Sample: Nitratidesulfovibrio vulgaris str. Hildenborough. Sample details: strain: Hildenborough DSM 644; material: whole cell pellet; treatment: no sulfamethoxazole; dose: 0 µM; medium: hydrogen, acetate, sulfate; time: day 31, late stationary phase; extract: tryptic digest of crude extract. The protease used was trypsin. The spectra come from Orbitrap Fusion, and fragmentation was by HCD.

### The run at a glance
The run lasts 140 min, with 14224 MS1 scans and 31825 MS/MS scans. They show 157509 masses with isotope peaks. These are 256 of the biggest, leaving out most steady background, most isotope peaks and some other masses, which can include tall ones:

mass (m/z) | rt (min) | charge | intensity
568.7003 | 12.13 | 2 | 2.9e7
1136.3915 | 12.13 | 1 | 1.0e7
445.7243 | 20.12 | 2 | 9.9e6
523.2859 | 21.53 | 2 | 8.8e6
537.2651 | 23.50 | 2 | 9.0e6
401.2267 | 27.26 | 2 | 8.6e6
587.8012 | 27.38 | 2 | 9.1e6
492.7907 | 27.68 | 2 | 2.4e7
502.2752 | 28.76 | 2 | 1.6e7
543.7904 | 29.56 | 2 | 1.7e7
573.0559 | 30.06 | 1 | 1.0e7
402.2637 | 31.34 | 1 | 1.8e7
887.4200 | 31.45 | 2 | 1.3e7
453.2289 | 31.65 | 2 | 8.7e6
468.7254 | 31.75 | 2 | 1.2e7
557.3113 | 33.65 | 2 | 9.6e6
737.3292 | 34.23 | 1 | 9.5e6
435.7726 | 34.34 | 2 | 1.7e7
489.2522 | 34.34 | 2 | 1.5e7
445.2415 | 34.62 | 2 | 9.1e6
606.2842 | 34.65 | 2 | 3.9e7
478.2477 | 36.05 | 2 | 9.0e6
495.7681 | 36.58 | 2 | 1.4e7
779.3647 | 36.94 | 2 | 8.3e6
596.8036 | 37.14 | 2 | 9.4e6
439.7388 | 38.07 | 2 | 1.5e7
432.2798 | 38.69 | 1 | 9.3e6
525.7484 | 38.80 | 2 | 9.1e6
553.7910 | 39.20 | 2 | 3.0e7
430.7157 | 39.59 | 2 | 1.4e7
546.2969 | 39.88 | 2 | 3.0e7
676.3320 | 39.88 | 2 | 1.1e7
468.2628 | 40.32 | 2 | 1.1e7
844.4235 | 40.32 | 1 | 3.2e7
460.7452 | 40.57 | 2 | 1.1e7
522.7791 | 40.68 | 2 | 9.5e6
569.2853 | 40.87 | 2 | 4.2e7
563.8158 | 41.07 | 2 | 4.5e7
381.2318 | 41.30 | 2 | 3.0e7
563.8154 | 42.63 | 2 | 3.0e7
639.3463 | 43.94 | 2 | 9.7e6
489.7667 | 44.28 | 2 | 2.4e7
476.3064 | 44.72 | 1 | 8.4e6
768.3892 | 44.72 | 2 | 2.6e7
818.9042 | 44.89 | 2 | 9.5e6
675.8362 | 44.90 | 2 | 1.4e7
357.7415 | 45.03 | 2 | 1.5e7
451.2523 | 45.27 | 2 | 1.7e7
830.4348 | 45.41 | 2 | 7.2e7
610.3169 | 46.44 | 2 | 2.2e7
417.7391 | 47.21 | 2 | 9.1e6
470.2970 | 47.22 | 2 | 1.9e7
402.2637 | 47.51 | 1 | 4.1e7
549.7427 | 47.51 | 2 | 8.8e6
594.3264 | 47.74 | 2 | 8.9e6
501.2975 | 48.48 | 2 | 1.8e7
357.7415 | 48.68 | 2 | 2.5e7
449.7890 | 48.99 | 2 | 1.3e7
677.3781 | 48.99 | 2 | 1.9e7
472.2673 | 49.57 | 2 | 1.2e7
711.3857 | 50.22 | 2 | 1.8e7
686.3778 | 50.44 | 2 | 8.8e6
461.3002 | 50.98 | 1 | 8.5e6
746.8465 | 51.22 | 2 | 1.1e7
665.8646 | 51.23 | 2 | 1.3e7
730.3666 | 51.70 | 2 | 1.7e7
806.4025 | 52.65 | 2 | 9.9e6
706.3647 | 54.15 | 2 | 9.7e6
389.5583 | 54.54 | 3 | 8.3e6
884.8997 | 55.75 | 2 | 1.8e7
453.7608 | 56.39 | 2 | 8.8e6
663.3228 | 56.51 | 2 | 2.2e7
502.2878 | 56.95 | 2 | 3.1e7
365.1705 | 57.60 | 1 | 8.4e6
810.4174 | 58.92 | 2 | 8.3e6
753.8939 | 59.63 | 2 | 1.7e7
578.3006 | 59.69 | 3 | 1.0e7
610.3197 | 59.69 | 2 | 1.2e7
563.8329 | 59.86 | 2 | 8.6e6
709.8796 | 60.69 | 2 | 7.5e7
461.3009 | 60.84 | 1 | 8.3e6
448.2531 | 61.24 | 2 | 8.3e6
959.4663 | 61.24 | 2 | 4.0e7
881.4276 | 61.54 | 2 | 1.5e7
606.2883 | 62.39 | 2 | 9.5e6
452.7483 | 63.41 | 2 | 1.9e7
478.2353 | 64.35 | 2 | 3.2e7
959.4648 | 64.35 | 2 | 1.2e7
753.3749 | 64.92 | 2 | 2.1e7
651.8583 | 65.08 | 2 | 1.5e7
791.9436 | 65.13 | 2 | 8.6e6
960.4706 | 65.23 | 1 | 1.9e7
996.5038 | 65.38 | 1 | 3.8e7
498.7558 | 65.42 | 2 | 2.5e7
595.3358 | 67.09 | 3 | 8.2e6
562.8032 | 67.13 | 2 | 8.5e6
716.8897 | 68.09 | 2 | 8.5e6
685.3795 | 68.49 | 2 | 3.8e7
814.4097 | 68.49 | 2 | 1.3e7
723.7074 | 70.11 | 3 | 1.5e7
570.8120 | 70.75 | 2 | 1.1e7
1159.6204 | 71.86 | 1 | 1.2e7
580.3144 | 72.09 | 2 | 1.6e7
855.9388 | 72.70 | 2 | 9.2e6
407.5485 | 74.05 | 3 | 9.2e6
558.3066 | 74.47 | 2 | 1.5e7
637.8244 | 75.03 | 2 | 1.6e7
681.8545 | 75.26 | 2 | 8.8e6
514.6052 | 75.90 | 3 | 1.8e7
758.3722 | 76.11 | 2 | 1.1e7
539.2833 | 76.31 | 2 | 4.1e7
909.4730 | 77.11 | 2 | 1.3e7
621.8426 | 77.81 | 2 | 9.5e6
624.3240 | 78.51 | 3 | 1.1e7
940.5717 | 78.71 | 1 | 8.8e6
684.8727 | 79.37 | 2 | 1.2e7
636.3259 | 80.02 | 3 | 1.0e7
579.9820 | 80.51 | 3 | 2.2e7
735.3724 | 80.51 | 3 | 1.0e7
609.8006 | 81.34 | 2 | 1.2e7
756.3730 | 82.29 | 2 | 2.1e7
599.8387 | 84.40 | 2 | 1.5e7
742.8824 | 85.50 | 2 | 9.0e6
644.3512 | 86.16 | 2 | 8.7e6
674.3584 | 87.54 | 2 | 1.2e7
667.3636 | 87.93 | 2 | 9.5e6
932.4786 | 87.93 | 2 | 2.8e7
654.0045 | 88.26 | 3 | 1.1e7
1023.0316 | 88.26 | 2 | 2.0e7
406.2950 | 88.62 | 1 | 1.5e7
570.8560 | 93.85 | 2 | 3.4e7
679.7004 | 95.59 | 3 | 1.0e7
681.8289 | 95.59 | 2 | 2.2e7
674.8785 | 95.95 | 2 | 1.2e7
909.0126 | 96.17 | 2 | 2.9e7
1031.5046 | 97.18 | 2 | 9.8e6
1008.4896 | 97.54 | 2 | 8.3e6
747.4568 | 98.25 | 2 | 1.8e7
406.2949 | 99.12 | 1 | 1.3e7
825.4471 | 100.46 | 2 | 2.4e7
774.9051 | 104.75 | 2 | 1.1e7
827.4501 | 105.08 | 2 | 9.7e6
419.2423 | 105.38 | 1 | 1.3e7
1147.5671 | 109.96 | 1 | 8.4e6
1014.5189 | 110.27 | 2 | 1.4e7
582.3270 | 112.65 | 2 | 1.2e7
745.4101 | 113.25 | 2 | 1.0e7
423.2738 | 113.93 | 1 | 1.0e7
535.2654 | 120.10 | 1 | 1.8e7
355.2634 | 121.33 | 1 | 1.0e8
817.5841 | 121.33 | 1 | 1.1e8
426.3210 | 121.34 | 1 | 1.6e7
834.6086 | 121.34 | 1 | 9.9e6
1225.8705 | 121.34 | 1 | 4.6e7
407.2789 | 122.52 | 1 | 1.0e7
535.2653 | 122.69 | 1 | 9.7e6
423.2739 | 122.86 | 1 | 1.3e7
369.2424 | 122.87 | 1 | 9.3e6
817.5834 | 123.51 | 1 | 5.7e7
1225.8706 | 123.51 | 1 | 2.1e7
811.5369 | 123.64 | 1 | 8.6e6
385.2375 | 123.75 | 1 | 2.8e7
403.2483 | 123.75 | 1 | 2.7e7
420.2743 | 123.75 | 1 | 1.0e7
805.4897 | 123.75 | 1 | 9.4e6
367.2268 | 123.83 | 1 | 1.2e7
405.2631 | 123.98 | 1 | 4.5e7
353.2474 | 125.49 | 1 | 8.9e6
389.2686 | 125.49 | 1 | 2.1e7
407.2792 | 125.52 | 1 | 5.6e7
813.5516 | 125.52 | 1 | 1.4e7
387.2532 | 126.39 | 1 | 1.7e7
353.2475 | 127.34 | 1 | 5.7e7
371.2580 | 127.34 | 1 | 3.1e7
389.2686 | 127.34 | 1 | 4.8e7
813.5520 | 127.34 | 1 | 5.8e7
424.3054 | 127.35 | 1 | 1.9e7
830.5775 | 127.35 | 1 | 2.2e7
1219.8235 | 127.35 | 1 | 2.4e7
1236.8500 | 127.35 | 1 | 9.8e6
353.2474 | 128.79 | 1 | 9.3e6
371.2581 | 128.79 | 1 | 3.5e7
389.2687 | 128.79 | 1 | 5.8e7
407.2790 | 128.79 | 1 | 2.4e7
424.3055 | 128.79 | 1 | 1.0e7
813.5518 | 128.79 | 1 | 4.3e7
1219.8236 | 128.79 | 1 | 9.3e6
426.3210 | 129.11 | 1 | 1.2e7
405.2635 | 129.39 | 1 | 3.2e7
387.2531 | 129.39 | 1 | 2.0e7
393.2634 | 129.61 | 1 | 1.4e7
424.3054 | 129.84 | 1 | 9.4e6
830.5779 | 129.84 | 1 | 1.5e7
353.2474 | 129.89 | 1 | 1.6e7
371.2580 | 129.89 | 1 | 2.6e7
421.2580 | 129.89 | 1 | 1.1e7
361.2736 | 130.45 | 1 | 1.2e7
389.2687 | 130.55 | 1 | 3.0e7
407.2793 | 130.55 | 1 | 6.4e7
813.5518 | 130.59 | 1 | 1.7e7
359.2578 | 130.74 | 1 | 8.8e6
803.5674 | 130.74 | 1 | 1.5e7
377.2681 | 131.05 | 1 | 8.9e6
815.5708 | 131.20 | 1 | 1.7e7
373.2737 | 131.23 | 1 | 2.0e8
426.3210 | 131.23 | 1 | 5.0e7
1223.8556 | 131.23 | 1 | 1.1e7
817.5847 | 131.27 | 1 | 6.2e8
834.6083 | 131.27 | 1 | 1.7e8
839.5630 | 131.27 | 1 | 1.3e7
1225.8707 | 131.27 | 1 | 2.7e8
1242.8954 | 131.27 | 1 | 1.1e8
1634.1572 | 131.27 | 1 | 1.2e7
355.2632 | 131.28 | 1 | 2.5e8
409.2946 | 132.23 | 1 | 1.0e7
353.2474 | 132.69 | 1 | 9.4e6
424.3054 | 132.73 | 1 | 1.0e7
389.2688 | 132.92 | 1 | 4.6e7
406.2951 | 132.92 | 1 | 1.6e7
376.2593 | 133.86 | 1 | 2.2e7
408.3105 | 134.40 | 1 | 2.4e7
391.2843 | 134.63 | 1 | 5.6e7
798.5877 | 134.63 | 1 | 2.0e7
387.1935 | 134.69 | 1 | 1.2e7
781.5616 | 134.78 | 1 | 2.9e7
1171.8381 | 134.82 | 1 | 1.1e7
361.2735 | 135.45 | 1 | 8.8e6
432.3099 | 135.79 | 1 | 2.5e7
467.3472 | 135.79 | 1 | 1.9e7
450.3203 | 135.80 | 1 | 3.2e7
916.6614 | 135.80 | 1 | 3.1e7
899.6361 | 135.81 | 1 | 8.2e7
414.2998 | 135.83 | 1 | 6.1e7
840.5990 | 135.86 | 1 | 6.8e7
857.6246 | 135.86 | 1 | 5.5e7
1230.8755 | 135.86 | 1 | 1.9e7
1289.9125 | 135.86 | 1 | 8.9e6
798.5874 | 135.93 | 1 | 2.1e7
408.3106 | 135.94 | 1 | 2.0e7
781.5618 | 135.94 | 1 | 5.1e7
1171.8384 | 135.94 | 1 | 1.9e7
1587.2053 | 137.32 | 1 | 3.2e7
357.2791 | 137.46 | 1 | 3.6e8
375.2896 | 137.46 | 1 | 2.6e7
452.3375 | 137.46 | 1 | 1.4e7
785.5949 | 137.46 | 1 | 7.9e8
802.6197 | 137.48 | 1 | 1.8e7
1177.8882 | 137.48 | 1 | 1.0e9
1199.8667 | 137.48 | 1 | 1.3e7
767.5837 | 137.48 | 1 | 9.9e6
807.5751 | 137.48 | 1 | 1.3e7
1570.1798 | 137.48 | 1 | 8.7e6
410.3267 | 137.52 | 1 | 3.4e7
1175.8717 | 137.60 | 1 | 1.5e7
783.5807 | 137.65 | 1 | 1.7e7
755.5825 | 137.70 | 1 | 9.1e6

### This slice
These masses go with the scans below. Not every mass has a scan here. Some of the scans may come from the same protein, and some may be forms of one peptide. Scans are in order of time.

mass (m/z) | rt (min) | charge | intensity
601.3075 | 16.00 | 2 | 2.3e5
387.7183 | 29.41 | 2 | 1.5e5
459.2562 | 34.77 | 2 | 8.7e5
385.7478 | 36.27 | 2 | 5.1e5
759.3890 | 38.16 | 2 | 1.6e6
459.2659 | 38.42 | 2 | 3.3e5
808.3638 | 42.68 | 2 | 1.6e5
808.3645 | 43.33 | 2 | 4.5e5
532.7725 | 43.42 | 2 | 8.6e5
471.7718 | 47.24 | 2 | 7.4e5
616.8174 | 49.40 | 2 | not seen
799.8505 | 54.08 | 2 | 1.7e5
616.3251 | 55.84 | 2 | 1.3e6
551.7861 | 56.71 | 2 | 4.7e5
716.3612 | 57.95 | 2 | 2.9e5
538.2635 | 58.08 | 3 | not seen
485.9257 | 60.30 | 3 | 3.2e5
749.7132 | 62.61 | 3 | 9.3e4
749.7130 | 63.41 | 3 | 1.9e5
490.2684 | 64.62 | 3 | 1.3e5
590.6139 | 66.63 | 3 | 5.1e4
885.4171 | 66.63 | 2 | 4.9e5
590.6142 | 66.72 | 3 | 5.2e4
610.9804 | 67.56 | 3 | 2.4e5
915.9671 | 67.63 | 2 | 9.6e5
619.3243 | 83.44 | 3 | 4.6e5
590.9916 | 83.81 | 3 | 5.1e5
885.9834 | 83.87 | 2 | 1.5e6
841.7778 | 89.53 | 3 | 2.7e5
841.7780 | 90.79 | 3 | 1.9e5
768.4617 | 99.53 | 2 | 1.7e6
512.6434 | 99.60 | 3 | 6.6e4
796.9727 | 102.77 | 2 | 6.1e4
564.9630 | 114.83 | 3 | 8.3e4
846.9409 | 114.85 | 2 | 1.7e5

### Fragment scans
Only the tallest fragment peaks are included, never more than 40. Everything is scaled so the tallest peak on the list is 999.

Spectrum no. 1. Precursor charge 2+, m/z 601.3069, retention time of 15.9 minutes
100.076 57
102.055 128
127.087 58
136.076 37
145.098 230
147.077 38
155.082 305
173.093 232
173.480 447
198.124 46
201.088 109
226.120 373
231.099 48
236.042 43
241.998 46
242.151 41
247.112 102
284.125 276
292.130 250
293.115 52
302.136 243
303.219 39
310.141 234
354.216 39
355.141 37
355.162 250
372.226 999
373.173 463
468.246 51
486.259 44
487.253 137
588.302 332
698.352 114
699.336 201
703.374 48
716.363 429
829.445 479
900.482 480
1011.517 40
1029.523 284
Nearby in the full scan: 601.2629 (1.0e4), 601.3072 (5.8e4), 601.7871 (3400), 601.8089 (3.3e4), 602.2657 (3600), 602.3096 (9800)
Match: ATEALQTDPQK
Certainty: 99%
Matched peaks: y3 +PQK (372.23), y4 +D (487.25), y5 +T (588.30), y6 +Q (716.36), y7 +L (829.45), y8 +A (900.48), y9 +E (1029.52), b2 +AT (173.09), b3 +E (302.14), b4 +A (373.17), b5 +L (486.26), y3-H2O (354.22), y6-H2O (698.35), y6-NH3 (699.34), y9-H2O (1011.52), b2-H2O (155.08), b3-H2O (284.13), b4-H2O (355.16), b5-H2O (468.25), a2 (145.10), internal-PQ-CO (198.12), internal-EA (201.09), internal-PQ (226.12), internal-TE (231.10), internal-LQ (242.15), immonium E (102.06)

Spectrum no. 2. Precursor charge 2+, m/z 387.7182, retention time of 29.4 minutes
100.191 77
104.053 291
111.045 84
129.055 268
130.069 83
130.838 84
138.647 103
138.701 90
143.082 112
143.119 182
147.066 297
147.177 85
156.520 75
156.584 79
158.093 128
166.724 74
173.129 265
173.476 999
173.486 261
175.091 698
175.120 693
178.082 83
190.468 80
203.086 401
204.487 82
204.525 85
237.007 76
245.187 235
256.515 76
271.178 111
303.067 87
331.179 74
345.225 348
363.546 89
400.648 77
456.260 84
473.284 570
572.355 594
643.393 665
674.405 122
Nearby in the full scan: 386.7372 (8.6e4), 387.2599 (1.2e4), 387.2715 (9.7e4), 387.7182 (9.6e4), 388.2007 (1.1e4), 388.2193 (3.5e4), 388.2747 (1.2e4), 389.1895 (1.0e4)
Match: MAVQGLR
Certainty: 99%
Matched peaks: y1 +R (175.12), y3 +GL (345.23), y4 +Q (473.28), y5 +V (572.36), y6 +A (643.39), b2 +MA (203.09), y1-NH3 (158.09), y2-NH3 (271.18), y4-NH3 (456.26), a2 (175.09), immonium M (104.05)

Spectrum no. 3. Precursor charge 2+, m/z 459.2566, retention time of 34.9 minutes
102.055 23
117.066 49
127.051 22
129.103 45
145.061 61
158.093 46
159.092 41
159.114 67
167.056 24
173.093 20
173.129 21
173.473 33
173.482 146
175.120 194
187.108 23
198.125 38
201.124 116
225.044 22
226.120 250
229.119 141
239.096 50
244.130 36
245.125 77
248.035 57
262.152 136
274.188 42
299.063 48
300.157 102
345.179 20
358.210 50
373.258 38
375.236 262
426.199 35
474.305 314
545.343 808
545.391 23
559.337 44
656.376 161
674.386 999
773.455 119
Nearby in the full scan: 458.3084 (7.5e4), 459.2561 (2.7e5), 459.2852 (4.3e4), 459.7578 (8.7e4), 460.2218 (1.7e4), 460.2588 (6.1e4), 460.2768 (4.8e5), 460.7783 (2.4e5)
Match: GSVEAVLSR
Certainty: 99%
Matched peaks: y1 +R (175.12), y2 +S (262.15), y3 +L (375.24), y4 +V (474.31), y5 +A (545.34), y6 +E (674.39), y7 +V (773.46), b2 +GS (145.06), b3 +V (244.13), y1-NH3 (158.09), y2-NH3 (245.13), y3-NH3 (358.21), y6-H2O (656.38), b2-H2O (127.05), b3-H2O (226.12), b5-H2O (426.20), a2 (117.07), internal-SV-CO (159.11), internal-LS-CO (173.13), internal-SV (187.11), internal-LS (201.12), internal-VE (229.12), internal-VEA (300.16), immonium E (102.06)

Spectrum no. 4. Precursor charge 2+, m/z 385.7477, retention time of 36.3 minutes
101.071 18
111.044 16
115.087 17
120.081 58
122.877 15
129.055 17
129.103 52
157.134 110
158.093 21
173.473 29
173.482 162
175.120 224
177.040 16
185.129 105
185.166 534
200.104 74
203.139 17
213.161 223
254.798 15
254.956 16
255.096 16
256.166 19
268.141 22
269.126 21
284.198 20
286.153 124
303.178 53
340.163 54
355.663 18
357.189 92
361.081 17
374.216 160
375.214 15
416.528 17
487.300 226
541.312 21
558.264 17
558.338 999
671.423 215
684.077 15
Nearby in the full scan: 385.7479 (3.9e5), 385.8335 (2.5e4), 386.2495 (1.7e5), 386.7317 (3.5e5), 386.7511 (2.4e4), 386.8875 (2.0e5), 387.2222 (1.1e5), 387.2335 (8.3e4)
Match: VLALAQR
Certainty: 95%
Matched peaks: y1 +R (175.12), y2 +Q (303.18), y3 +A (374.22), y4 +L (487.30), y5 +A (558.34), y6 +L (671.42), b2 +VL (213.16), b3 +A (284.20), y1-NH3 (158.09), y2-NH3 (286.15), y3-NH3 (357.19), y5-NH3 (541.31), a2 (185.17), internal-LA-CO (157.13), internal-LA (185.13), internal-AQ (200.10), internal-ALA (256.17), immonium Q (101.07)

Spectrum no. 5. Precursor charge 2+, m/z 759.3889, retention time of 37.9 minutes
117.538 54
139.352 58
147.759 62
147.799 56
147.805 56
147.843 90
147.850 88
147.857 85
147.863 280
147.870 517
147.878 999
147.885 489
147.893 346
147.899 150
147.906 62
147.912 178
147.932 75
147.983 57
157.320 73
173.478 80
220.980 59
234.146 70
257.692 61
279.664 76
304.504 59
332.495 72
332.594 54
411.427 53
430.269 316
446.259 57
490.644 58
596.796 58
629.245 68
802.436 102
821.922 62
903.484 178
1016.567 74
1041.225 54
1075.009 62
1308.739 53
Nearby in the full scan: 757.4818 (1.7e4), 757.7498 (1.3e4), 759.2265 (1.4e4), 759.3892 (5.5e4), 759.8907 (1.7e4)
Match: VDESALTGESVPVSK
Certainty: 90%
Matched peaks: y2 +SK (234.15), y4 +PV (430.27), y8 (802.44), y9 +T (903.48), y10 +L (1016.57)

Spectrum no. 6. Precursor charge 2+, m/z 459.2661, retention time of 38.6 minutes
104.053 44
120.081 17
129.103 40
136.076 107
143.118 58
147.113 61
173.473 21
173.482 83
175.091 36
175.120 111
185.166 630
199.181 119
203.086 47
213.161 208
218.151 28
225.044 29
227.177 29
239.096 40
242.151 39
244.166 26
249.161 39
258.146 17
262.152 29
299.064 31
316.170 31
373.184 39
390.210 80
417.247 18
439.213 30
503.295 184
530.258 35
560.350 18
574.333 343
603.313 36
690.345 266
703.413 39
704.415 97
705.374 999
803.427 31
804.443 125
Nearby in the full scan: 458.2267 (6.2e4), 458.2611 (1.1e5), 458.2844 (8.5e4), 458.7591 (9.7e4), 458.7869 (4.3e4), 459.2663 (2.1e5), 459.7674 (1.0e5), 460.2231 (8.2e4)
Match: LVMALQSR
Certainty: 99%
Matched peaks: y1 +R (175.12), y2 +S (262.15), y3 +Q (390.21), y4 +L (503.30), y5 +A (574.33), y6 +M (705.37), y7 +V (804.44), b2 +LV (213.16), y3-NH3 (373.18), a2 (185.17), internal-MA-CO (175.09), internal-MA (203.09), internal-LQ (242.15), internal-MAL (316.17), immonium M (104.05)

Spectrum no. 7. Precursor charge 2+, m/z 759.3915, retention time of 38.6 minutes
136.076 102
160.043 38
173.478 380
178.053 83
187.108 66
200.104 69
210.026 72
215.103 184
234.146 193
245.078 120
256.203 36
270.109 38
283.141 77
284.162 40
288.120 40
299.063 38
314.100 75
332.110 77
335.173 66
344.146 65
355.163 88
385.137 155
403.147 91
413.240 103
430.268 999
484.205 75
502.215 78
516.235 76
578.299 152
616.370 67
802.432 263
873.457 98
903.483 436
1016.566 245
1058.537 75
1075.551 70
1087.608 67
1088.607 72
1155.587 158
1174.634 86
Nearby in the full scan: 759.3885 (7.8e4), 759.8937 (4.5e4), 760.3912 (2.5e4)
The same precursor as scan 5. Recurring here: that scan's y2, y4, y8, y9 and y10.
Match: VDESALTGESVPVSK
Certainty: 99%
Matched peaks: y2 +SK (234.15), y4 +PV (430.27), y6 +SV (616.37), y8 +GE (802.43), y9 +T (903.48), y10 +L (1016.57), y11 +A (1087.61), y12 +S (1174.63), b2 +VD (215.10), b3 +E (344.15), b5 +SA (502.22), y4-NH3 (413.24), b5-H2O (484.21), a2 (187.11), internal-DE (245.08), internal-ESA-H2O (270.11), internal-SVP (284.16), internal-ESA (288.12), internal-DES-H2O (314.10), internal-DES (332.11), internal-DESA (403.15), y11 M+1 (1088.61)

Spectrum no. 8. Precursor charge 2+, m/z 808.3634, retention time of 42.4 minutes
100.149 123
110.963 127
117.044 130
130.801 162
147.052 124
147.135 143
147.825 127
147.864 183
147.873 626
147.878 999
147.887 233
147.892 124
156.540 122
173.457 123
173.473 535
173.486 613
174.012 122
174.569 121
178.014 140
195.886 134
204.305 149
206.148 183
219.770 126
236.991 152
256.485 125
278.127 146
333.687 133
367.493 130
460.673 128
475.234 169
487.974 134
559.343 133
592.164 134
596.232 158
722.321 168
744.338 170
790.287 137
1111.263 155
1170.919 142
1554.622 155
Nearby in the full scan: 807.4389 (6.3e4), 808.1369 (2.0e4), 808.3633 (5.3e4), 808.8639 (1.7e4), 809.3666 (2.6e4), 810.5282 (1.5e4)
Match: QIGLGDAGC[Carbamidomethyl]PGDPAC[Carbamidomethyl]K
Certainty: 60%
Matched peaks: y4 (475.23), y7 +PGD (744.34)

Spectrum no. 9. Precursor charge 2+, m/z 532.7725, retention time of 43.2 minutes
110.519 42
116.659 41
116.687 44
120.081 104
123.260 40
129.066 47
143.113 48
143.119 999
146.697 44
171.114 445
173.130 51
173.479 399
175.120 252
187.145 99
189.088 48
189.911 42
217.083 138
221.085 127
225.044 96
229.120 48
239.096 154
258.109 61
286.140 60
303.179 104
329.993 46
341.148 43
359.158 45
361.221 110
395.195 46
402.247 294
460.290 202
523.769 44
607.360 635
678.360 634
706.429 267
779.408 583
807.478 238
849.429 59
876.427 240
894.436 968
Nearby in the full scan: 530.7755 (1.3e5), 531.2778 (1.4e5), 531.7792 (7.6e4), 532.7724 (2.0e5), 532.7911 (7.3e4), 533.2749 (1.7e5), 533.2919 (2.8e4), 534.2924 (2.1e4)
Match: GLDTFEVQR
Certainty: 99%
Matched peaks: y1 +R (175.12), y2 +Q (303.18), y3 +V (402.25), y5 +FE (678.36), y6 +T (779.41), y7 +D (894.44), b2 +GL (171.11), b3 +D (286.14), y7-H2O (876.43), a2 (143.12), precursor-H2O 2+ (523.77), internal-DT-CO (189.09), internal-DT (217.08), internal-LD (229.12), immonium F (120.08)
Probably co-isolated: AGETVFVSVR (2+), giving b2 (129.07), b3 (258.11), b4 (359.16), y3 (361.22), y4 (460.29), y5 (607.36), y6 (706.43), y7 (807.48)

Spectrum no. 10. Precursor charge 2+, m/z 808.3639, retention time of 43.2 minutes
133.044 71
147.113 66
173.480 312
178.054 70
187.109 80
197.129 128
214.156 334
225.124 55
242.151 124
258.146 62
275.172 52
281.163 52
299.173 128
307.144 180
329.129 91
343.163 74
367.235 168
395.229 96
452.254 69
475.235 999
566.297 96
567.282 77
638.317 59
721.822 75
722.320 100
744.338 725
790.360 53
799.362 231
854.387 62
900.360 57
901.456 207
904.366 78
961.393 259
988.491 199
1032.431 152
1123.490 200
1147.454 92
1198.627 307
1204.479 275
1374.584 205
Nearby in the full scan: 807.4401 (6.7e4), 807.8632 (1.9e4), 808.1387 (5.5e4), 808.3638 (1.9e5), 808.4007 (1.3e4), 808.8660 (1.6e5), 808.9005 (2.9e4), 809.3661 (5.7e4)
Match: QIGLGDAGC[Carbamidomethyl]PGDPAC[Carbamidomethyl]K
Certainty: 99%
Matched peaks: y1 +K (147.11), y2 +C[Carbamidomethyl] (307.14), y4 +PA (475.24), y7 +PGD (744.34), y8 +C[Carbamidomethyl] (904.37), y9 +G (961.39), y10 +A (1032.43), y11 +D (1147.45), y12 +G (1204.48), y14 +GL (1374.58), b2 +QI (242.15), b3 +G (299.17), b2-NH3 (225.12), b3-H2O (281.16), b4-NH3 (395.23), b5-NH3 (452.25), b6-H2O (566.30), b6-NH3 (567.28), b7-NH3 (638.32), b9-H2O (854.39), b12-H2O (1123.49), a2 (214.16), precursor-H2O 2+ (799.36), internal-PAC[Carbamidomethyl] (329.13), internal-GLGD (343.16), immonium C(cam) (133.04)

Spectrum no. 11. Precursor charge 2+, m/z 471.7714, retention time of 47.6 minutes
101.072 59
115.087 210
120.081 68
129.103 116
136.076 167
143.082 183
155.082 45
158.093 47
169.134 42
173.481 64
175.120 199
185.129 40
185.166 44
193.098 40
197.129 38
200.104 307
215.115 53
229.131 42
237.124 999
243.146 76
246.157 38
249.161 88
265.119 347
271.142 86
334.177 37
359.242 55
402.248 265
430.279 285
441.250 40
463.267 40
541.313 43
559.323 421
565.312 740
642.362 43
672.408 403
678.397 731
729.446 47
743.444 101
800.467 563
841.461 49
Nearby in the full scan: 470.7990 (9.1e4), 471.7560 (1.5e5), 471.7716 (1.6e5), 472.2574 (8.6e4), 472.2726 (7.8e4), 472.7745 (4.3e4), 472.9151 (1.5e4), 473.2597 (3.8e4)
Match: AAGALEALAR
Certainty: 99%
Matched peaks: y1 +R (175.12), y2 +A (246.16), y3 +L (359.24), y4 +A (430.28), y5 +E (559.32), y6 +L (672.41), y7 +A (743.44), y8 +G (800.47), b2 +AA (143.08), b3 +G (200.10), b4 +A (271.14), y1-NH3 (158.09), y2-NH3 (229.13), y5-H2O (541.31), a2 (115.09), a4 (243.15), internal-AL (185.13)

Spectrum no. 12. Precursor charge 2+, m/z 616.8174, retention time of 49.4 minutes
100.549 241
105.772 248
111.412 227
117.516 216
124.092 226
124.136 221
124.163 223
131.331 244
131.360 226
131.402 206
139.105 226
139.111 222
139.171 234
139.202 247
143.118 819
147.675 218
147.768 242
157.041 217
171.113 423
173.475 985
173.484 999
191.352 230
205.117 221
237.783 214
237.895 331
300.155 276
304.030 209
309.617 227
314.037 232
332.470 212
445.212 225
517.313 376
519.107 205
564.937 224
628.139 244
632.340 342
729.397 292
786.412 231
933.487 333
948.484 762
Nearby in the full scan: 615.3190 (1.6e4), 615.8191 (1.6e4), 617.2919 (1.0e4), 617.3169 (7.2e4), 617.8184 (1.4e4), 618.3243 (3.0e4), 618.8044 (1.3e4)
Match: AVEFGPN[Deamidated]ALTGR
Certainty: 99%
Matched peaks: y5 (517.31), y6 +N[Deamidated] (632.34), y7 +P (729.40), y8 +G (786.41), y9 +F (933.49), b2 +AV (171.11), b3 +E (300.16), a2 (143.12)

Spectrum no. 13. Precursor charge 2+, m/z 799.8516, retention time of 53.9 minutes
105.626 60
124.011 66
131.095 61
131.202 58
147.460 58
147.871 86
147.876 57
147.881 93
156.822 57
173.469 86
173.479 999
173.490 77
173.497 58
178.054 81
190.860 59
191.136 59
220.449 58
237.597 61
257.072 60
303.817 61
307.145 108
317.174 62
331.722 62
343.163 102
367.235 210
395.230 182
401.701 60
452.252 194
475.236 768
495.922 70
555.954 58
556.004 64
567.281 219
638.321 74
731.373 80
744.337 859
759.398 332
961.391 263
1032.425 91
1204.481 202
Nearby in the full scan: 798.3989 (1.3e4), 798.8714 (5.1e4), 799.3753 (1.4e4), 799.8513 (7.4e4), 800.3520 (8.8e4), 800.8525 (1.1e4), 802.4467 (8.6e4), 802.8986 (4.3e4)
Relative to scan 10, this peptide measures about 17.02 Da lighter. The peaks in common include that scan's y2, y4, y7, y9, y10 and y12.
Match: [Gln->pyro-Glu]-QIGLGDAGC[Carbamidomethyl]PGDPAC[Carbamidomethyl]K
Certainty: 90%
Matched peaks: y2 +C[Carbamidomethyl]K (307.15), y4 +PA (475.24), y7 +PGD (744.34), y9 +GC[Carbamidomethyl] (961.39), y10 +A (1032.43), y12 +GD (1204.48), b4 (395.23), b5 +G (452.25), b6 +D (567.28), b7 +A (638.32), a4 (367.24), internal-GLGD (343.16)

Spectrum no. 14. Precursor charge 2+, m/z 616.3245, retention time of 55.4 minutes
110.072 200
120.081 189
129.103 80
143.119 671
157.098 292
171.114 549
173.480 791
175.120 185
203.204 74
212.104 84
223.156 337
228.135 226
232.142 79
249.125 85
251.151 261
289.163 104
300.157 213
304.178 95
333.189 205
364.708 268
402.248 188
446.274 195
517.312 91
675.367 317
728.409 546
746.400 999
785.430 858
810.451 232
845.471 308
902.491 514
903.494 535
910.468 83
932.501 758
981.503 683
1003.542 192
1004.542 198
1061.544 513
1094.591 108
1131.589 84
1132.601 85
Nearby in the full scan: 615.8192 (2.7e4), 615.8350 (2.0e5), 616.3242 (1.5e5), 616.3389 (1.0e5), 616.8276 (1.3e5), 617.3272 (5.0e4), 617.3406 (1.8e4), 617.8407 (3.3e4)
Compared with scan 12, the neutral mass is about 0.99 Da lighter. The peaks in common include scan 12's b2, b3 and y5. Moved by the same mass: scan 12's y7 to 728.41, y8 to 785.43, y9 to 932.50.
Match: AVEFGPNALTGR
Certainty: 99%
Matched peaks: y1 +R (175.12), y2 +G (232.14), y3 +T (333.19), y4 +L (446.27), y5 +A (517.31), y7 +PN (728.41), y7 2+ (364.71), y8 +G (785.43), y9 +F (932.50), y10 +E (1061.54), b2 +AV (171.11), b3 +E (300.16), a2 (143.12), internal-PN (212.10), immonium F (120.08)
Probably co-isolated: VGATGVAC[Carbamidomethyl]IINR (2+), giving b2 (157.10), b3 (228.14), y2 (289.16), y3 (402.25), y5 (675.37), y6 (746.40), y7 (845.47), y8 (902.49), y9 (1003.54)

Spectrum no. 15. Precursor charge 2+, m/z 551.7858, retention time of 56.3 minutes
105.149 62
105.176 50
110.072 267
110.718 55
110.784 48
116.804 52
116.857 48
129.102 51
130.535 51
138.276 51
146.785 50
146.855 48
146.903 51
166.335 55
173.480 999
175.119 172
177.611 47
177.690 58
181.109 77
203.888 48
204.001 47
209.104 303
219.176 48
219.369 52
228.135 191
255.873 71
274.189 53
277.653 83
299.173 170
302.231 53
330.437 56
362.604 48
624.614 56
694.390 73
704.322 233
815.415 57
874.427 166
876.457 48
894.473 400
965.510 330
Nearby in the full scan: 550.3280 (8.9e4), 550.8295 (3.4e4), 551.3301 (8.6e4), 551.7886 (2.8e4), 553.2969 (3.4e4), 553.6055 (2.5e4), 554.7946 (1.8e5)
Match: HAAETSIFAR
Certainty: 90%
Matched peaks: y1 +R (175.12), y6 (694.39), y8 +AE (894.47), y9 +A (965.51), b2 +HA (209.10), y8-H2O (876.46), a2 (181.11), immonium H (110.07)

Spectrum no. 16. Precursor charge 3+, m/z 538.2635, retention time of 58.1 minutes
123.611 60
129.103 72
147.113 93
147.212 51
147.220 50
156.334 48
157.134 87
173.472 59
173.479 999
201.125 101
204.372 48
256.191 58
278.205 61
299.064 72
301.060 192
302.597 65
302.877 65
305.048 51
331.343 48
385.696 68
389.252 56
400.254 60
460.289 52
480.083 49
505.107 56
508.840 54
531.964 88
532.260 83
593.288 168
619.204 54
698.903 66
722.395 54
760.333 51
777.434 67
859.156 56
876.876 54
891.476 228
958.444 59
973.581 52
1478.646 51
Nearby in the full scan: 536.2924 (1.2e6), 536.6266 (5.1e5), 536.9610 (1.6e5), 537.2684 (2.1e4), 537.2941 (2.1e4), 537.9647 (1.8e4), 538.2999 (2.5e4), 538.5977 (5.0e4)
Match: QADIGVAMGHGGTEAAK
Certainty: 90%
Matched peaks: y1 +K (147.11), y8 2+ (385.70), y10 +MG (958.44), y13 2+ +GVA (593.29), y1-H2O (129.10), y2-NH3 (201.13), precursor-H2O 3+ (532.26)

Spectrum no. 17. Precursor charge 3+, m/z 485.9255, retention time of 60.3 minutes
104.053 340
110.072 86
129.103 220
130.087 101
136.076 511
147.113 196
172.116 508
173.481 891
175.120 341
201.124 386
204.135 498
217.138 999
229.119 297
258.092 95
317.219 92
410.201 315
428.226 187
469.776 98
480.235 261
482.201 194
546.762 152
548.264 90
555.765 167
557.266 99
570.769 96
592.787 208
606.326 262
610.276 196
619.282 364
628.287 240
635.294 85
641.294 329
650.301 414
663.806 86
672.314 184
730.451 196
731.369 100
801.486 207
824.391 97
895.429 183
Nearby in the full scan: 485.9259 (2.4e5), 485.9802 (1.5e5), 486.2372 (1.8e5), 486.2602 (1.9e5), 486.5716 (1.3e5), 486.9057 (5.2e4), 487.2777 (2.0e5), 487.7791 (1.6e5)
Match: MITGDHAVTAAAIGK
Certainty: 99%
Matched peaks: y1 +K (147.11), y2 +G (204.14), y3 +I (317.22), y8 (730.45), y9 +A (801.49), y10 2+ +H (469.78), y13 2+ +TGD (606.33), y1-H2O (129.10), y1-NH3 (130.09), a2 (217.14), immonium M (104.05), immonium H (110.07)

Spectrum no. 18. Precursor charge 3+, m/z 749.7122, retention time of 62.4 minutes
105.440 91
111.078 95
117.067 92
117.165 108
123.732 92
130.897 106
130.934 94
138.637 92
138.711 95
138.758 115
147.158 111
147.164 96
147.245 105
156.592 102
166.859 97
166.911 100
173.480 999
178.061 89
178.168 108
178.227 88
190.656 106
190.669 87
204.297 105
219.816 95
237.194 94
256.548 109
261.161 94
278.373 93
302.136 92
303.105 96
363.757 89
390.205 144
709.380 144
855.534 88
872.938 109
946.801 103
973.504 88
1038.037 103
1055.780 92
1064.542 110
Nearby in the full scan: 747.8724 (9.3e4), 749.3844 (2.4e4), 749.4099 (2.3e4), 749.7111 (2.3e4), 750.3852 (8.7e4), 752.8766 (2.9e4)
Match: ATEALQTDPQKGLDTFEVQR
Certainty: 90%
Matched peaks: y6 2+ (390.21), y9 +GLD (1064.54), y12 2+ +PQK (709.38), y17 2+ (973.50), y18 2+ +E (1038.04), b3 +ATE (302.14), y15-NH3 2+ (872.94)

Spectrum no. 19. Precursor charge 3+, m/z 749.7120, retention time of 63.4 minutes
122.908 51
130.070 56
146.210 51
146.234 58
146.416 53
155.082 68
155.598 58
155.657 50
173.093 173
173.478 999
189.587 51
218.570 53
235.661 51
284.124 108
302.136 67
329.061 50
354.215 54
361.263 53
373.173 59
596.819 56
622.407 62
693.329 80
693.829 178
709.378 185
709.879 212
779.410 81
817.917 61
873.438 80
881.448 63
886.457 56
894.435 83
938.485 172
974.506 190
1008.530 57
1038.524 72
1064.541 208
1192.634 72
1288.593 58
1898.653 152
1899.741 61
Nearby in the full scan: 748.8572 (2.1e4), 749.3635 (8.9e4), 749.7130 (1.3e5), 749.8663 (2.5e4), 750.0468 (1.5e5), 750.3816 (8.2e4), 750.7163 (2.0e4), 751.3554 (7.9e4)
The same precursor as scan 18. The peaks in common include that scan's b3, y9 and y12 2+.
Match: ATEALQTDPQKGLDTFEVQR
Certainty: 90%
Matched peaks: y6 (779.41), y7 +D (894.44), y9 +GL (1064.54), y10 +K (1192.63), y10 2+ (596.82), y12 2+ +PQ (709.38), y15 2+ +QTD (881.45), b2 +AT (173.09), b3 +E (302.14), b4 +A (373.17), b2-H2O (155.08), b3-H2O (284.12), internal-PQK (354.22), y12 2+ M+1 (709.88)

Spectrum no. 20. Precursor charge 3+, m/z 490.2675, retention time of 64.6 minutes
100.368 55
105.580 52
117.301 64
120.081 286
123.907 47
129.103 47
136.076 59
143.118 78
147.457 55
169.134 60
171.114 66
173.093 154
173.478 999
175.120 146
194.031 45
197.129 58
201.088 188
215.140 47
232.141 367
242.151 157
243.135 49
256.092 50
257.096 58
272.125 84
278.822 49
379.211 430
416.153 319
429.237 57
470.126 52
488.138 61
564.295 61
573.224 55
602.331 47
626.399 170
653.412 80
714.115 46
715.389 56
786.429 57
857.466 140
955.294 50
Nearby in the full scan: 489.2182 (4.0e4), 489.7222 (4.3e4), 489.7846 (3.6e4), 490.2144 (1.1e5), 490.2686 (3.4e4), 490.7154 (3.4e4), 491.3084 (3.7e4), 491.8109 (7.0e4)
Match: AEAVAAVAAFHGAGVK
Certainty: 85%
Matched peaks: y7 (715.39), y8 +A (786.43), y9 +A (857.47), y9 2+ (429.24), b2 +AE (201.09), b3 +A (272.13), y1-H2O (129.10), a2 (173.09), internal-AVA (242.15), immonium F (120.08)

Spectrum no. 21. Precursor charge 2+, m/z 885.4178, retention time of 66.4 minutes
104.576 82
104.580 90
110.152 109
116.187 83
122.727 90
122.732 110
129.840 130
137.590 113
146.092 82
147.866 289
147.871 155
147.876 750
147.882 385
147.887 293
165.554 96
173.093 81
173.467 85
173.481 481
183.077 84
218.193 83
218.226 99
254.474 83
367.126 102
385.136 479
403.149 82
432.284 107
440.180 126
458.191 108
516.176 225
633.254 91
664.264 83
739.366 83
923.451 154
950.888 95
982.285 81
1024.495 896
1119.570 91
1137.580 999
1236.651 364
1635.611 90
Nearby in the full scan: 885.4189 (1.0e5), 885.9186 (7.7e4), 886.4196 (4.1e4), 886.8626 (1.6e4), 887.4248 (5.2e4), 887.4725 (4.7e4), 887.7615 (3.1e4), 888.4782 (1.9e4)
Match: EASDMVLTDDNFATIK
Certainty: 90%
Matched peaks: y4 (432.28), y8 (923.45), y9 +T (1024.50), y10 +L (1137.58), y11 +V (1236.65), b4 (403.15), b6 +MV (633.25), y10-H2O (1119.57), b2-H2O (183.08), b4-H2O (385.14), b5-H2O (516.18), a2 (173.09)

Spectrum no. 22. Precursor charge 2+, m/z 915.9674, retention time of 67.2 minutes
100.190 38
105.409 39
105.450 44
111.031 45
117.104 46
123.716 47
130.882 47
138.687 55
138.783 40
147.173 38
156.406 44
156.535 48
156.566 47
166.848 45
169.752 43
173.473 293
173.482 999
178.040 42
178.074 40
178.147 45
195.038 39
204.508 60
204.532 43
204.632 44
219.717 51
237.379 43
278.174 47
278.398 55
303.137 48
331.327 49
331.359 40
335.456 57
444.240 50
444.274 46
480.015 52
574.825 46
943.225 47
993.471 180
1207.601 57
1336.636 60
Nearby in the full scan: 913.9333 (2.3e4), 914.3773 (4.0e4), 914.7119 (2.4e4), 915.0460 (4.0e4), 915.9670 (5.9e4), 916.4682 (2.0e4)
Match: NLPAVETLGGASVIC[Carbamidomethyl]SDK
Certainty: 60%
Matched peaks: y10 (993.47), y12 +TL (1207.60), y13 +E (1336.64)

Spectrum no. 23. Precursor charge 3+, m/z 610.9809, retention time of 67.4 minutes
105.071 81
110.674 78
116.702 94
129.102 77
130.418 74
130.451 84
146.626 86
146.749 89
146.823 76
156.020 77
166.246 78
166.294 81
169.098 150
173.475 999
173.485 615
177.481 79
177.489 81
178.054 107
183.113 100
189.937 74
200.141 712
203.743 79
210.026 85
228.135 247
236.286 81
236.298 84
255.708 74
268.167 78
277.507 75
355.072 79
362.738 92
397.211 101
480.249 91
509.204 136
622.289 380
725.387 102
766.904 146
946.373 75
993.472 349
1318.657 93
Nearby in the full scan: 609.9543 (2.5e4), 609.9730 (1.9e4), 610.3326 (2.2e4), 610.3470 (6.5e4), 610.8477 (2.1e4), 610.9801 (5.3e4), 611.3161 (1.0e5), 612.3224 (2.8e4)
Match: NLPAVETLGGASVIC[Carbamidomethyl]SDK
Certainty: 90%
Matched peaks: y4 (509.20), y5 +I (622.29), y10 (993.47), b2 +NL (228.14), b7 (725.39), y1-H2O (129.10), a2 (200.14), internal-PAV (268.17), internal-PAVE (397.21)

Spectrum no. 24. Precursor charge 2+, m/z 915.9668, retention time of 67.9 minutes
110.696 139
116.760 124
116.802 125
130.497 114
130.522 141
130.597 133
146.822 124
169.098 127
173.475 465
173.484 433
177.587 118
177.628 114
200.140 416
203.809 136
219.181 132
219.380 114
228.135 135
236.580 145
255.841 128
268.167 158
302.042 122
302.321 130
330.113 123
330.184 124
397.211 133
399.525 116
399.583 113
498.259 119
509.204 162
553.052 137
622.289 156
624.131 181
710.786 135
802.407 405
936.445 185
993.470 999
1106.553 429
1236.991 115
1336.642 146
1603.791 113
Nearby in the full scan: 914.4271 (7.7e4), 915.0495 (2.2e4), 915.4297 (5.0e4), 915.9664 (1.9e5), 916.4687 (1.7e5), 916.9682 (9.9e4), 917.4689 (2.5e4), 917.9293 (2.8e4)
Same neutral mass as scan 23, at another charge. Shared peaks include that scan's b2, y4, y5 and y10.
Match: NLPAVETLGGASVIC[Carbamidomethyl]SDK
Certainty: 90%
Matched peaks: y4 (509.20), y5 +I (622.29), y9 (936.45), y10 +G (993.47), y11 +L (1106.55), y13 +ET (1336.64), y16 +PAV (1603.79), y16 2+ (802.41), b2 +NL (228.14), a2 (200.14), internal-PA (169.10), internal-PAV (268.17), internal-PAVE (397.21), internal-PAVET (498.26)

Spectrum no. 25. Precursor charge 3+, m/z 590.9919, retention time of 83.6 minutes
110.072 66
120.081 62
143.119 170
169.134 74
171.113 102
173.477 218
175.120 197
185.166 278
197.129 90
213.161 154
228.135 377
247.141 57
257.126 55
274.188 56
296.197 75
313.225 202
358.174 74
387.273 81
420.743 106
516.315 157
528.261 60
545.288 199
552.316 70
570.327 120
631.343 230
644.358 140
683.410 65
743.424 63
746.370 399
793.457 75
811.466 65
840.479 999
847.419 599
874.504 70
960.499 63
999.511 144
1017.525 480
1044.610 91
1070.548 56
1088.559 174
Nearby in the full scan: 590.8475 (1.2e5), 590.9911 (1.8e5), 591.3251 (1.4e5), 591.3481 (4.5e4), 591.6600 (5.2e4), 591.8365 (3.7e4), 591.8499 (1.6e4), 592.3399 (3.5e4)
Match: VLTGAQLAGLTDDELVR
Certainty: 99%
Matched peaks: y1 +R (175.12), y2 +V (274.19), y3 +L (387.27), y4 +E (516.32), y5 +D (631.34), y6 +D (746.37), y7 +T (847.42), y8 +L (960.50), y9 +G (1017.53), y10 +A (1088.56), b2 +VL (213.16), b6 (570.33), b7 +L (683.41), b9 +AG (811.47), y9-H2O (999.51), y10-H2O (1070.55), b3-H2O (296.20), b6-H2O (552.32), b9-H2O (793.46), a2 (185.17), internal-GAQ (257.13), internal-TGAQ (358.17)
Probably co-isolated: GLGLPVVPC[Carbamidomethyl]IR (2+), giving b2 (171.11), b3 (228.14), y4 (545.29), y5 (644.36), y6 (743.42), y7 (840.48)

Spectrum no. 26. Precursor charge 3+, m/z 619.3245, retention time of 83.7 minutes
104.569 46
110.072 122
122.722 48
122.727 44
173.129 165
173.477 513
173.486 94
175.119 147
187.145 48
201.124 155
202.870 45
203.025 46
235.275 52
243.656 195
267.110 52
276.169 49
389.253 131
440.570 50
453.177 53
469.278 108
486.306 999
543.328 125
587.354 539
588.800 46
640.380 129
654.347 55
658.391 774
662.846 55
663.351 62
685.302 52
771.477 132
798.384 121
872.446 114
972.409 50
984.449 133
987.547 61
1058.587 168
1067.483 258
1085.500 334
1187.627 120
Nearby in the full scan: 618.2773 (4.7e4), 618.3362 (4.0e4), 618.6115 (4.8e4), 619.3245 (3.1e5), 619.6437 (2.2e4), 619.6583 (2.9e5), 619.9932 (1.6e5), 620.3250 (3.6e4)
Match: ISTMVHEADTLATPLTR
Certainty: 99%
Matched peaks: y1 +R (175.12), y2 +T (276.17), y3 +L (389.25), y4 +P (486.31), y4 2+ (243.66), y5 +T (587.35), y6 +A (658.39), y7 +L (771.48), y9 +DT (987.55), y10 +A (1058.59), y11 +E (1187.63), y12 2+ +H (662.85), b2 +IS (201.12), b7 (798.38), b9 +AD (984.45), b10 +T (1085.50), y4-NH3 (469.28), y6-H2O (640.38), b10-H2O (1067.48), a2 (173.13), internal-HE (267.11), internal-HEAD (453.18), immonium H (110.07), y12 2+ M+1 (663.35)

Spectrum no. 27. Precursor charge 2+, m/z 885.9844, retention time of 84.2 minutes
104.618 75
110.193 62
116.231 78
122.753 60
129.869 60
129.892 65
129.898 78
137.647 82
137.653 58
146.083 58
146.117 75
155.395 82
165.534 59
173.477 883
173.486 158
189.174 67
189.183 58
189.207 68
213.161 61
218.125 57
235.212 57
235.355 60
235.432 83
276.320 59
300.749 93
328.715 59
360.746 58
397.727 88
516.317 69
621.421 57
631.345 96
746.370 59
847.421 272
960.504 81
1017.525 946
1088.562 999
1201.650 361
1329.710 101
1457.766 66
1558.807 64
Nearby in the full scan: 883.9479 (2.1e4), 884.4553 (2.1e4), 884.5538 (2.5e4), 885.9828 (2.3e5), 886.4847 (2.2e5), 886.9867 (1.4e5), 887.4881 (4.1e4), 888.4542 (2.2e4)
The same neutral mass as scan 25, in a different charge state. Recurring here: that scan's b2, y4, y5, y6, y7, y8, y9 and y10.
Match: VLTGAQLAGLTDDELVR
Certainty: 99%
Matched peaks: y4 (516.32), y5 +D (631.35), y6 +D (746.37), y7 +T (847.42), y8 +L (960.50), y9 +G (1017.53), y10 +A (1088.56), y11 +L (1201.65), y12 +Q (1329.71), y14 +GA (1457.77), y15 +T (1558.81), b2 +VL (213.16)

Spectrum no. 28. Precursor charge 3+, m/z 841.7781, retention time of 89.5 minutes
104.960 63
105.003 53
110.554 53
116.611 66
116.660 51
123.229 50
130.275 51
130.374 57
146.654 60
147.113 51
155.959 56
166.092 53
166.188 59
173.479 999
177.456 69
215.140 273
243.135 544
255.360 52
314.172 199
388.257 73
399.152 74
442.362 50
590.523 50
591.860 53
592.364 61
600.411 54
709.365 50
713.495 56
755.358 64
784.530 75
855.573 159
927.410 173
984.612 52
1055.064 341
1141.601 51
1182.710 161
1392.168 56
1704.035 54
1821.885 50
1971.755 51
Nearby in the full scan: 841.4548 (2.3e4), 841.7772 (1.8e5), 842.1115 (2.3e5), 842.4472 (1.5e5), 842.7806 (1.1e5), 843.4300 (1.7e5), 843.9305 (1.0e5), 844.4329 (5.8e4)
Match: IEATPEGDKVEGDPTEAALLVVAAK
Certainty: 90%
Matched peaks: y1 +K (147.11), y4 +VAA (388.26), y6 +LV (600.41), y7 +L (713.50), y8 +A (784.53), y9 +A (855.57), y10 +E (984.61), y12 +PT (1182.71), y12 2+ (591.86), y21 2+ (1055.06), b2 +IE (243.14), b3 +A (314.17), a2 (215.14), internal-PEGD (399.15), y12 2+ M+1 (592.36)

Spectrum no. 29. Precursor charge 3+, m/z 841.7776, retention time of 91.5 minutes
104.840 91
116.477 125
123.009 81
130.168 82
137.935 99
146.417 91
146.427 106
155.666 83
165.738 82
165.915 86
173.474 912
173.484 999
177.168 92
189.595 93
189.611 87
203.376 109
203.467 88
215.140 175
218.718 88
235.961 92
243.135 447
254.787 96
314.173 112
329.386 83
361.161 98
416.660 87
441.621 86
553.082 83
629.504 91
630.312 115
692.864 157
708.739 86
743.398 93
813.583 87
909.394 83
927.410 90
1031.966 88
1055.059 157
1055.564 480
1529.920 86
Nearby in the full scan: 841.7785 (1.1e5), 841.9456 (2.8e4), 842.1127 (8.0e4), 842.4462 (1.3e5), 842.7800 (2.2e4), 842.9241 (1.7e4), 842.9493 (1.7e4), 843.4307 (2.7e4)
The same precursor as scan 28, but 2 min later. Recurring here: scan 28's b2, b3 and y21 2+.
Match: IEATPEGDKVEGDPTEAALLVVAAK
Certainty: 60%
Matched peaks: y21 2+ (1055.06), b2 +IE (243.14), b3 +A (314.17), a2 (215.14)

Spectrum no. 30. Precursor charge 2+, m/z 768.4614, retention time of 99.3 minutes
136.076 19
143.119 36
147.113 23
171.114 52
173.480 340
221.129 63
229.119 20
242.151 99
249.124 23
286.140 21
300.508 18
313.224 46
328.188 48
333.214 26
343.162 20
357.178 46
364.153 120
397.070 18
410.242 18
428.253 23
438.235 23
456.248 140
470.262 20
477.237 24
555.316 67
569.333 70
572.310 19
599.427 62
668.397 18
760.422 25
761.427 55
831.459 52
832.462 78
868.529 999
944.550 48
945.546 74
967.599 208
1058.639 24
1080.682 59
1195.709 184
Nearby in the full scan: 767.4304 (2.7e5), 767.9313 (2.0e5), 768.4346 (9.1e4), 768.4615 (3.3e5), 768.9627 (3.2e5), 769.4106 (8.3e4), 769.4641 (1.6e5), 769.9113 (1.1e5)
Match: IGAVDLVPGDVVLLR
Certainty: 99%
Matched peaks: y5 (599.43), y8 +PGD (868.53), y9 +V (967.60), y10 +L (1080.68), y11 +D (1195.71), b2 +IG (171.11), b3 +A (242.15), b5 +VD (456.25), b6 +L (569.33), b7 +V (668.40), b5-H2O (438.24), a2 (143.12), a5 (428.25), internal-DL (229.12), internal-AVD (286.14), internal-VDL (328.19), internal-GAVD (343.16)
Probably co-isolated: TFDLLLAAQEVSVK (2+), giving y1 (147.11), b2 (249.12), y3 (333.21), b3 (364.15), b4 (477.24), y7 (760.42), y8 (831.46), y9 (944.55)

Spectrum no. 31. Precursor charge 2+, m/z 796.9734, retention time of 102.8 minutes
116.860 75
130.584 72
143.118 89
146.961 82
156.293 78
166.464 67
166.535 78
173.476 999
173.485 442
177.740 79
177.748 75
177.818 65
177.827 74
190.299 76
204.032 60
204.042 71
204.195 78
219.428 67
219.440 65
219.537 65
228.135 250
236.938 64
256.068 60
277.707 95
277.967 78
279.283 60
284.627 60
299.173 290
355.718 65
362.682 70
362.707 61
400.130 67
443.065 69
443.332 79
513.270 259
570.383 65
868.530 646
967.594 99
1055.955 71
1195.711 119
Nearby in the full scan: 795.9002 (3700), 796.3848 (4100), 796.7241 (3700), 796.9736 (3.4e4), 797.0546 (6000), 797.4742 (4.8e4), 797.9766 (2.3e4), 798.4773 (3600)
Match: [Carbamidomethyl]-IGAVDLVPGDVVLLR
Certainty: 40%
Matched peaks: y8 (868.53), y9 +V (967.59), y11 +DL (1195.71), b2 +[Carbamidomethyl]-IG (228.14), b3 +A (299.17), b5 +VD (513.27), a1 (143.12)

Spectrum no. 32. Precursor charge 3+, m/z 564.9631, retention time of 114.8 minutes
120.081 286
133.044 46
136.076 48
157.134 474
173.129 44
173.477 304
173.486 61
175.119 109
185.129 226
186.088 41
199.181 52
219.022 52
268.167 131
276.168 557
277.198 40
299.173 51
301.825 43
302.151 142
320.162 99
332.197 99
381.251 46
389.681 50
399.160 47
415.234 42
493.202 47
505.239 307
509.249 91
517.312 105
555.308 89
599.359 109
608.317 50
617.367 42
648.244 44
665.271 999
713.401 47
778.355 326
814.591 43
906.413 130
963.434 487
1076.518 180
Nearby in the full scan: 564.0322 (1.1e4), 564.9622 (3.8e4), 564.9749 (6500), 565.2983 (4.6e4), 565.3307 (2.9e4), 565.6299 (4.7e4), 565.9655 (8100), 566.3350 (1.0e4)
Match: ALFATLLGGALC[Carbamidomethyl]NDTR
Certainty: 99%
Matched peaks: y1 +R (175.12), y2 +T (276.17), y4 +ND (505.24), y5 +C[Carbamidomethyl] (665.27), y6 +L (778.36), y6 2+ (389.68), y8 +GA (906.41), y9 +G (963.43), y10 +L (1076.52), b2 +AL (185.13), b3 +F (332.20), b6 +ATL (617.37), y5-NH3 (648.24), b6-H2O (599.36), a2 (157.13), internal-GGA (186.09), internal-LGGA (299.17), internal-FAT-H2O (302.15), internal-FAT (320.16), immonium F (120.08), immonium C(cam) (133.04)

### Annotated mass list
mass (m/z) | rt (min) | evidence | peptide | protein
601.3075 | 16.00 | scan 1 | ATEALQTDPQK | Cation-transporting ATPase, E1-E2 family (Q72AJ9)
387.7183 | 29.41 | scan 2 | MAVQGLR | Cation-transporting ATPase, E1-E2 family (Q72AJ9)
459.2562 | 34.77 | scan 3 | GSVEAVLSR | Cation-transporting ATPase, E1-E2 family (Q72AJ9)
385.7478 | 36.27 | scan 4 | VLALAQR | Cation-transporting ATPase, E1-E2 family (Q72AJ9)
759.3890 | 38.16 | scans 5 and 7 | VDESALTGESVPVSK | Cation-transporting ATPase, E1-E2 family (Q72AJ9)
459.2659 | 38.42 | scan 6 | LVMALQSR | Cation-transporting ATPase, E1-E2 family (Q72AJ9)
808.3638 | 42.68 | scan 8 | QIGLGDAGC[Carbamidomethyl]PGDPAC[Carbamidomethyl]K (uncertain) | Cation-transporting ATPase, E1-E2 family (Q72AJ9), if the peptide is right
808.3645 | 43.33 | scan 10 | QIGLGDAGC[Carbamidomethyl]PGDPAC[Carbamidomethyl]K | Cation-transporting ATPase, E1-E2 family (Q72AJ9)
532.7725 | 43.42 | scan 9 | GLDTFEVQR | Cation-transporting ATPase, E1-E2 family (Q72AJ9)
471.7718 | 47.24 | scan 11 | AAGALEALAR | Cation-transporting ATPase, E1-E2 family (Q72AJ9)
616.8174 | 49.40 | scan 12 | AVEFGPN[Deamidated]ALTGR | Cation-transporting ATPase, E1-E2 family (Q72AJ9)
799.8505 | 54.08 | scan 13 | [Gln->pyro-Glu]-QIGLGDAGC[Carbamidomethyl]PGDPAC[Carbamidomethyl]K | Cation-transporting ATPase, E1-E2 family (Q72AJ9)
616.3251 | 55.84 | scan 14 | AVEFGPNALTGR | Cation-transporting ATPase, E1-E2 family (Q72AJ9)
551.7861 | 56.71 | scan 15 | HAAETSIFAR | Cation-transporting ATPase, E1-E2 family (Q72AJ9)
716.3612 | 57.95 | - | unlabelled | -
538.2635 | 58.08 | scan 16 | QADIGVAMGHGGTEAAK | Cation-transporting ATPase, E1-E2 family (Q72AJ9)
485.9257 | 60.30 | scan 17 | MITGDHAVTAAAIGK | Cation-transporting ATPase, E1-E2 family (Q72AJ9)
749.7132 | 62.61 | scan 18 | ATEALQTDPQKGLDTFEVQR | Cation-transporting ATPase, E1-E2 family (Q72AJ9)
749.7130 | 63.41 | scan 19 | ATEALQTDPQKGLDTFEVQR | Cation-transporting ATPase, E1-E2 family (Q72AJ9)
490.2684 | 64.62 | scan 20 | AEAVAAVAAFHGAGVK | Cation-transporting ATPase, E1-E2 family (Q72AJ9)
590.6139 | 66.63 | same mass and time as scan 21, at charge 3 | EASDMVLTDDNFATIK | Cation-transporting ATPase, E1-E2 family (Q72AJ9)
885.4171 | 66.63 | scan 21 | EASDMVLTDDNFATIK | Cation-transporting ATPase, E1-E2 family (Q72AJ9)
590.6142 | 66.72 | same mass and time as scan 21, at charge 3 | EASDMVLTDDNFATIK | Cation-transporting ATPase, E1-E2 family (Q72AJ9)
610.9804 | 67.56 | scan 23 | NLPAVETLGGASVIC[Carbamidomethyl]SDK | Cation-transporting ATPase, E1-E2 family (Q72AJ9)
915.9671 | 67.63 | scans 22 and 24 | NLPAVETLGGASVIC[Carbamidomethyl]SDK | Cation-transporting ATPase, E1-E2 family (Q72AJ9)
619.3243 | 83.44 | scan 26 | ISTMVHEADTLATPLTR | Cation-transporting ATPase, E1-E2 family (Q72AJ9)
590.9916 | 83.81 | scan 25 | VLTGAQLAGLTDDELVR | Cation-transporting ATPase, E1-E2 family (Q72AJ9)
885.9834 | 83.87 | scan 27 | VLTGAQLAGLTDDELVR | Cation-transporting ATPase, E1-E2 family (Q72AJ9)
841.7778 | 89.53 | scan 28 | IEATPEGDKVEGDPTEAALLVVAAK | Cation-transporting ATPase, E1-E2 family (Q72AJ9)
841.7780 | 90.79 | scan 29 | IEATPEGDKVEGDPTEAALLVVAAK (uncertain) | Cation-transporting ATPase, E1-E2 family (Q72AJ9), if the peptide is right
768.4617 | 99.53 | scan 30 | IGAVDLVPGDVVLLR | Cation-transporting ATPase, E1-E2 family (Q72AJ9)
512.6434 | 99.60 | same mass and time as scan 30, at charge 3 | IGAVDLVPGDVVLLR | Cation-transporting ATPase, E1-E2 family (Q72AJ9)
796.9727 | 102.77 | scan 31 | [Carbamidomethyl]-IGAVDLVPGDVVLLR (only a guess) | Cation-transporting ATPase, E1-E2 family (Q72AJ9), if the peptide is right
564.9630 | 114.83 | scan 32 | ALFATLLGGALC[Carbamidomethyl]NDTR | Cation-transporting ATPase, E1-E2 family (Q72AJ9)
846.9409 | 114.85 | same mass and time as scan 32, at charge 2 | ALFATLLGGALC[Carbamidomethyl]NDTR | Cation-transporting ATPase, E1-E2 family (Q72AJ9)

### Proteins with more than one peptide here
- Scans 1, 2, 3, 4, 5, 6, 7, 9, 10, 11, 12, 13, 14, 15, 16, 17, 18, 19, 20, 21, 23, 24, 25, 26, 27, 28, 30 and 32: 22 peptides of Cation-transporting ATPase, E1-E2 family (DVU_1993, Q72AJ9). These scans cover residues 17-36, 38-49, 107-116, 133-147, 166-180, 225-241, 315-332, 394-434, 477-485, 511-524, 556-571, 574-631, 640-647 and 666-698 of its 917 residues. Scans 8, 22, 29 and 31 may belong here too.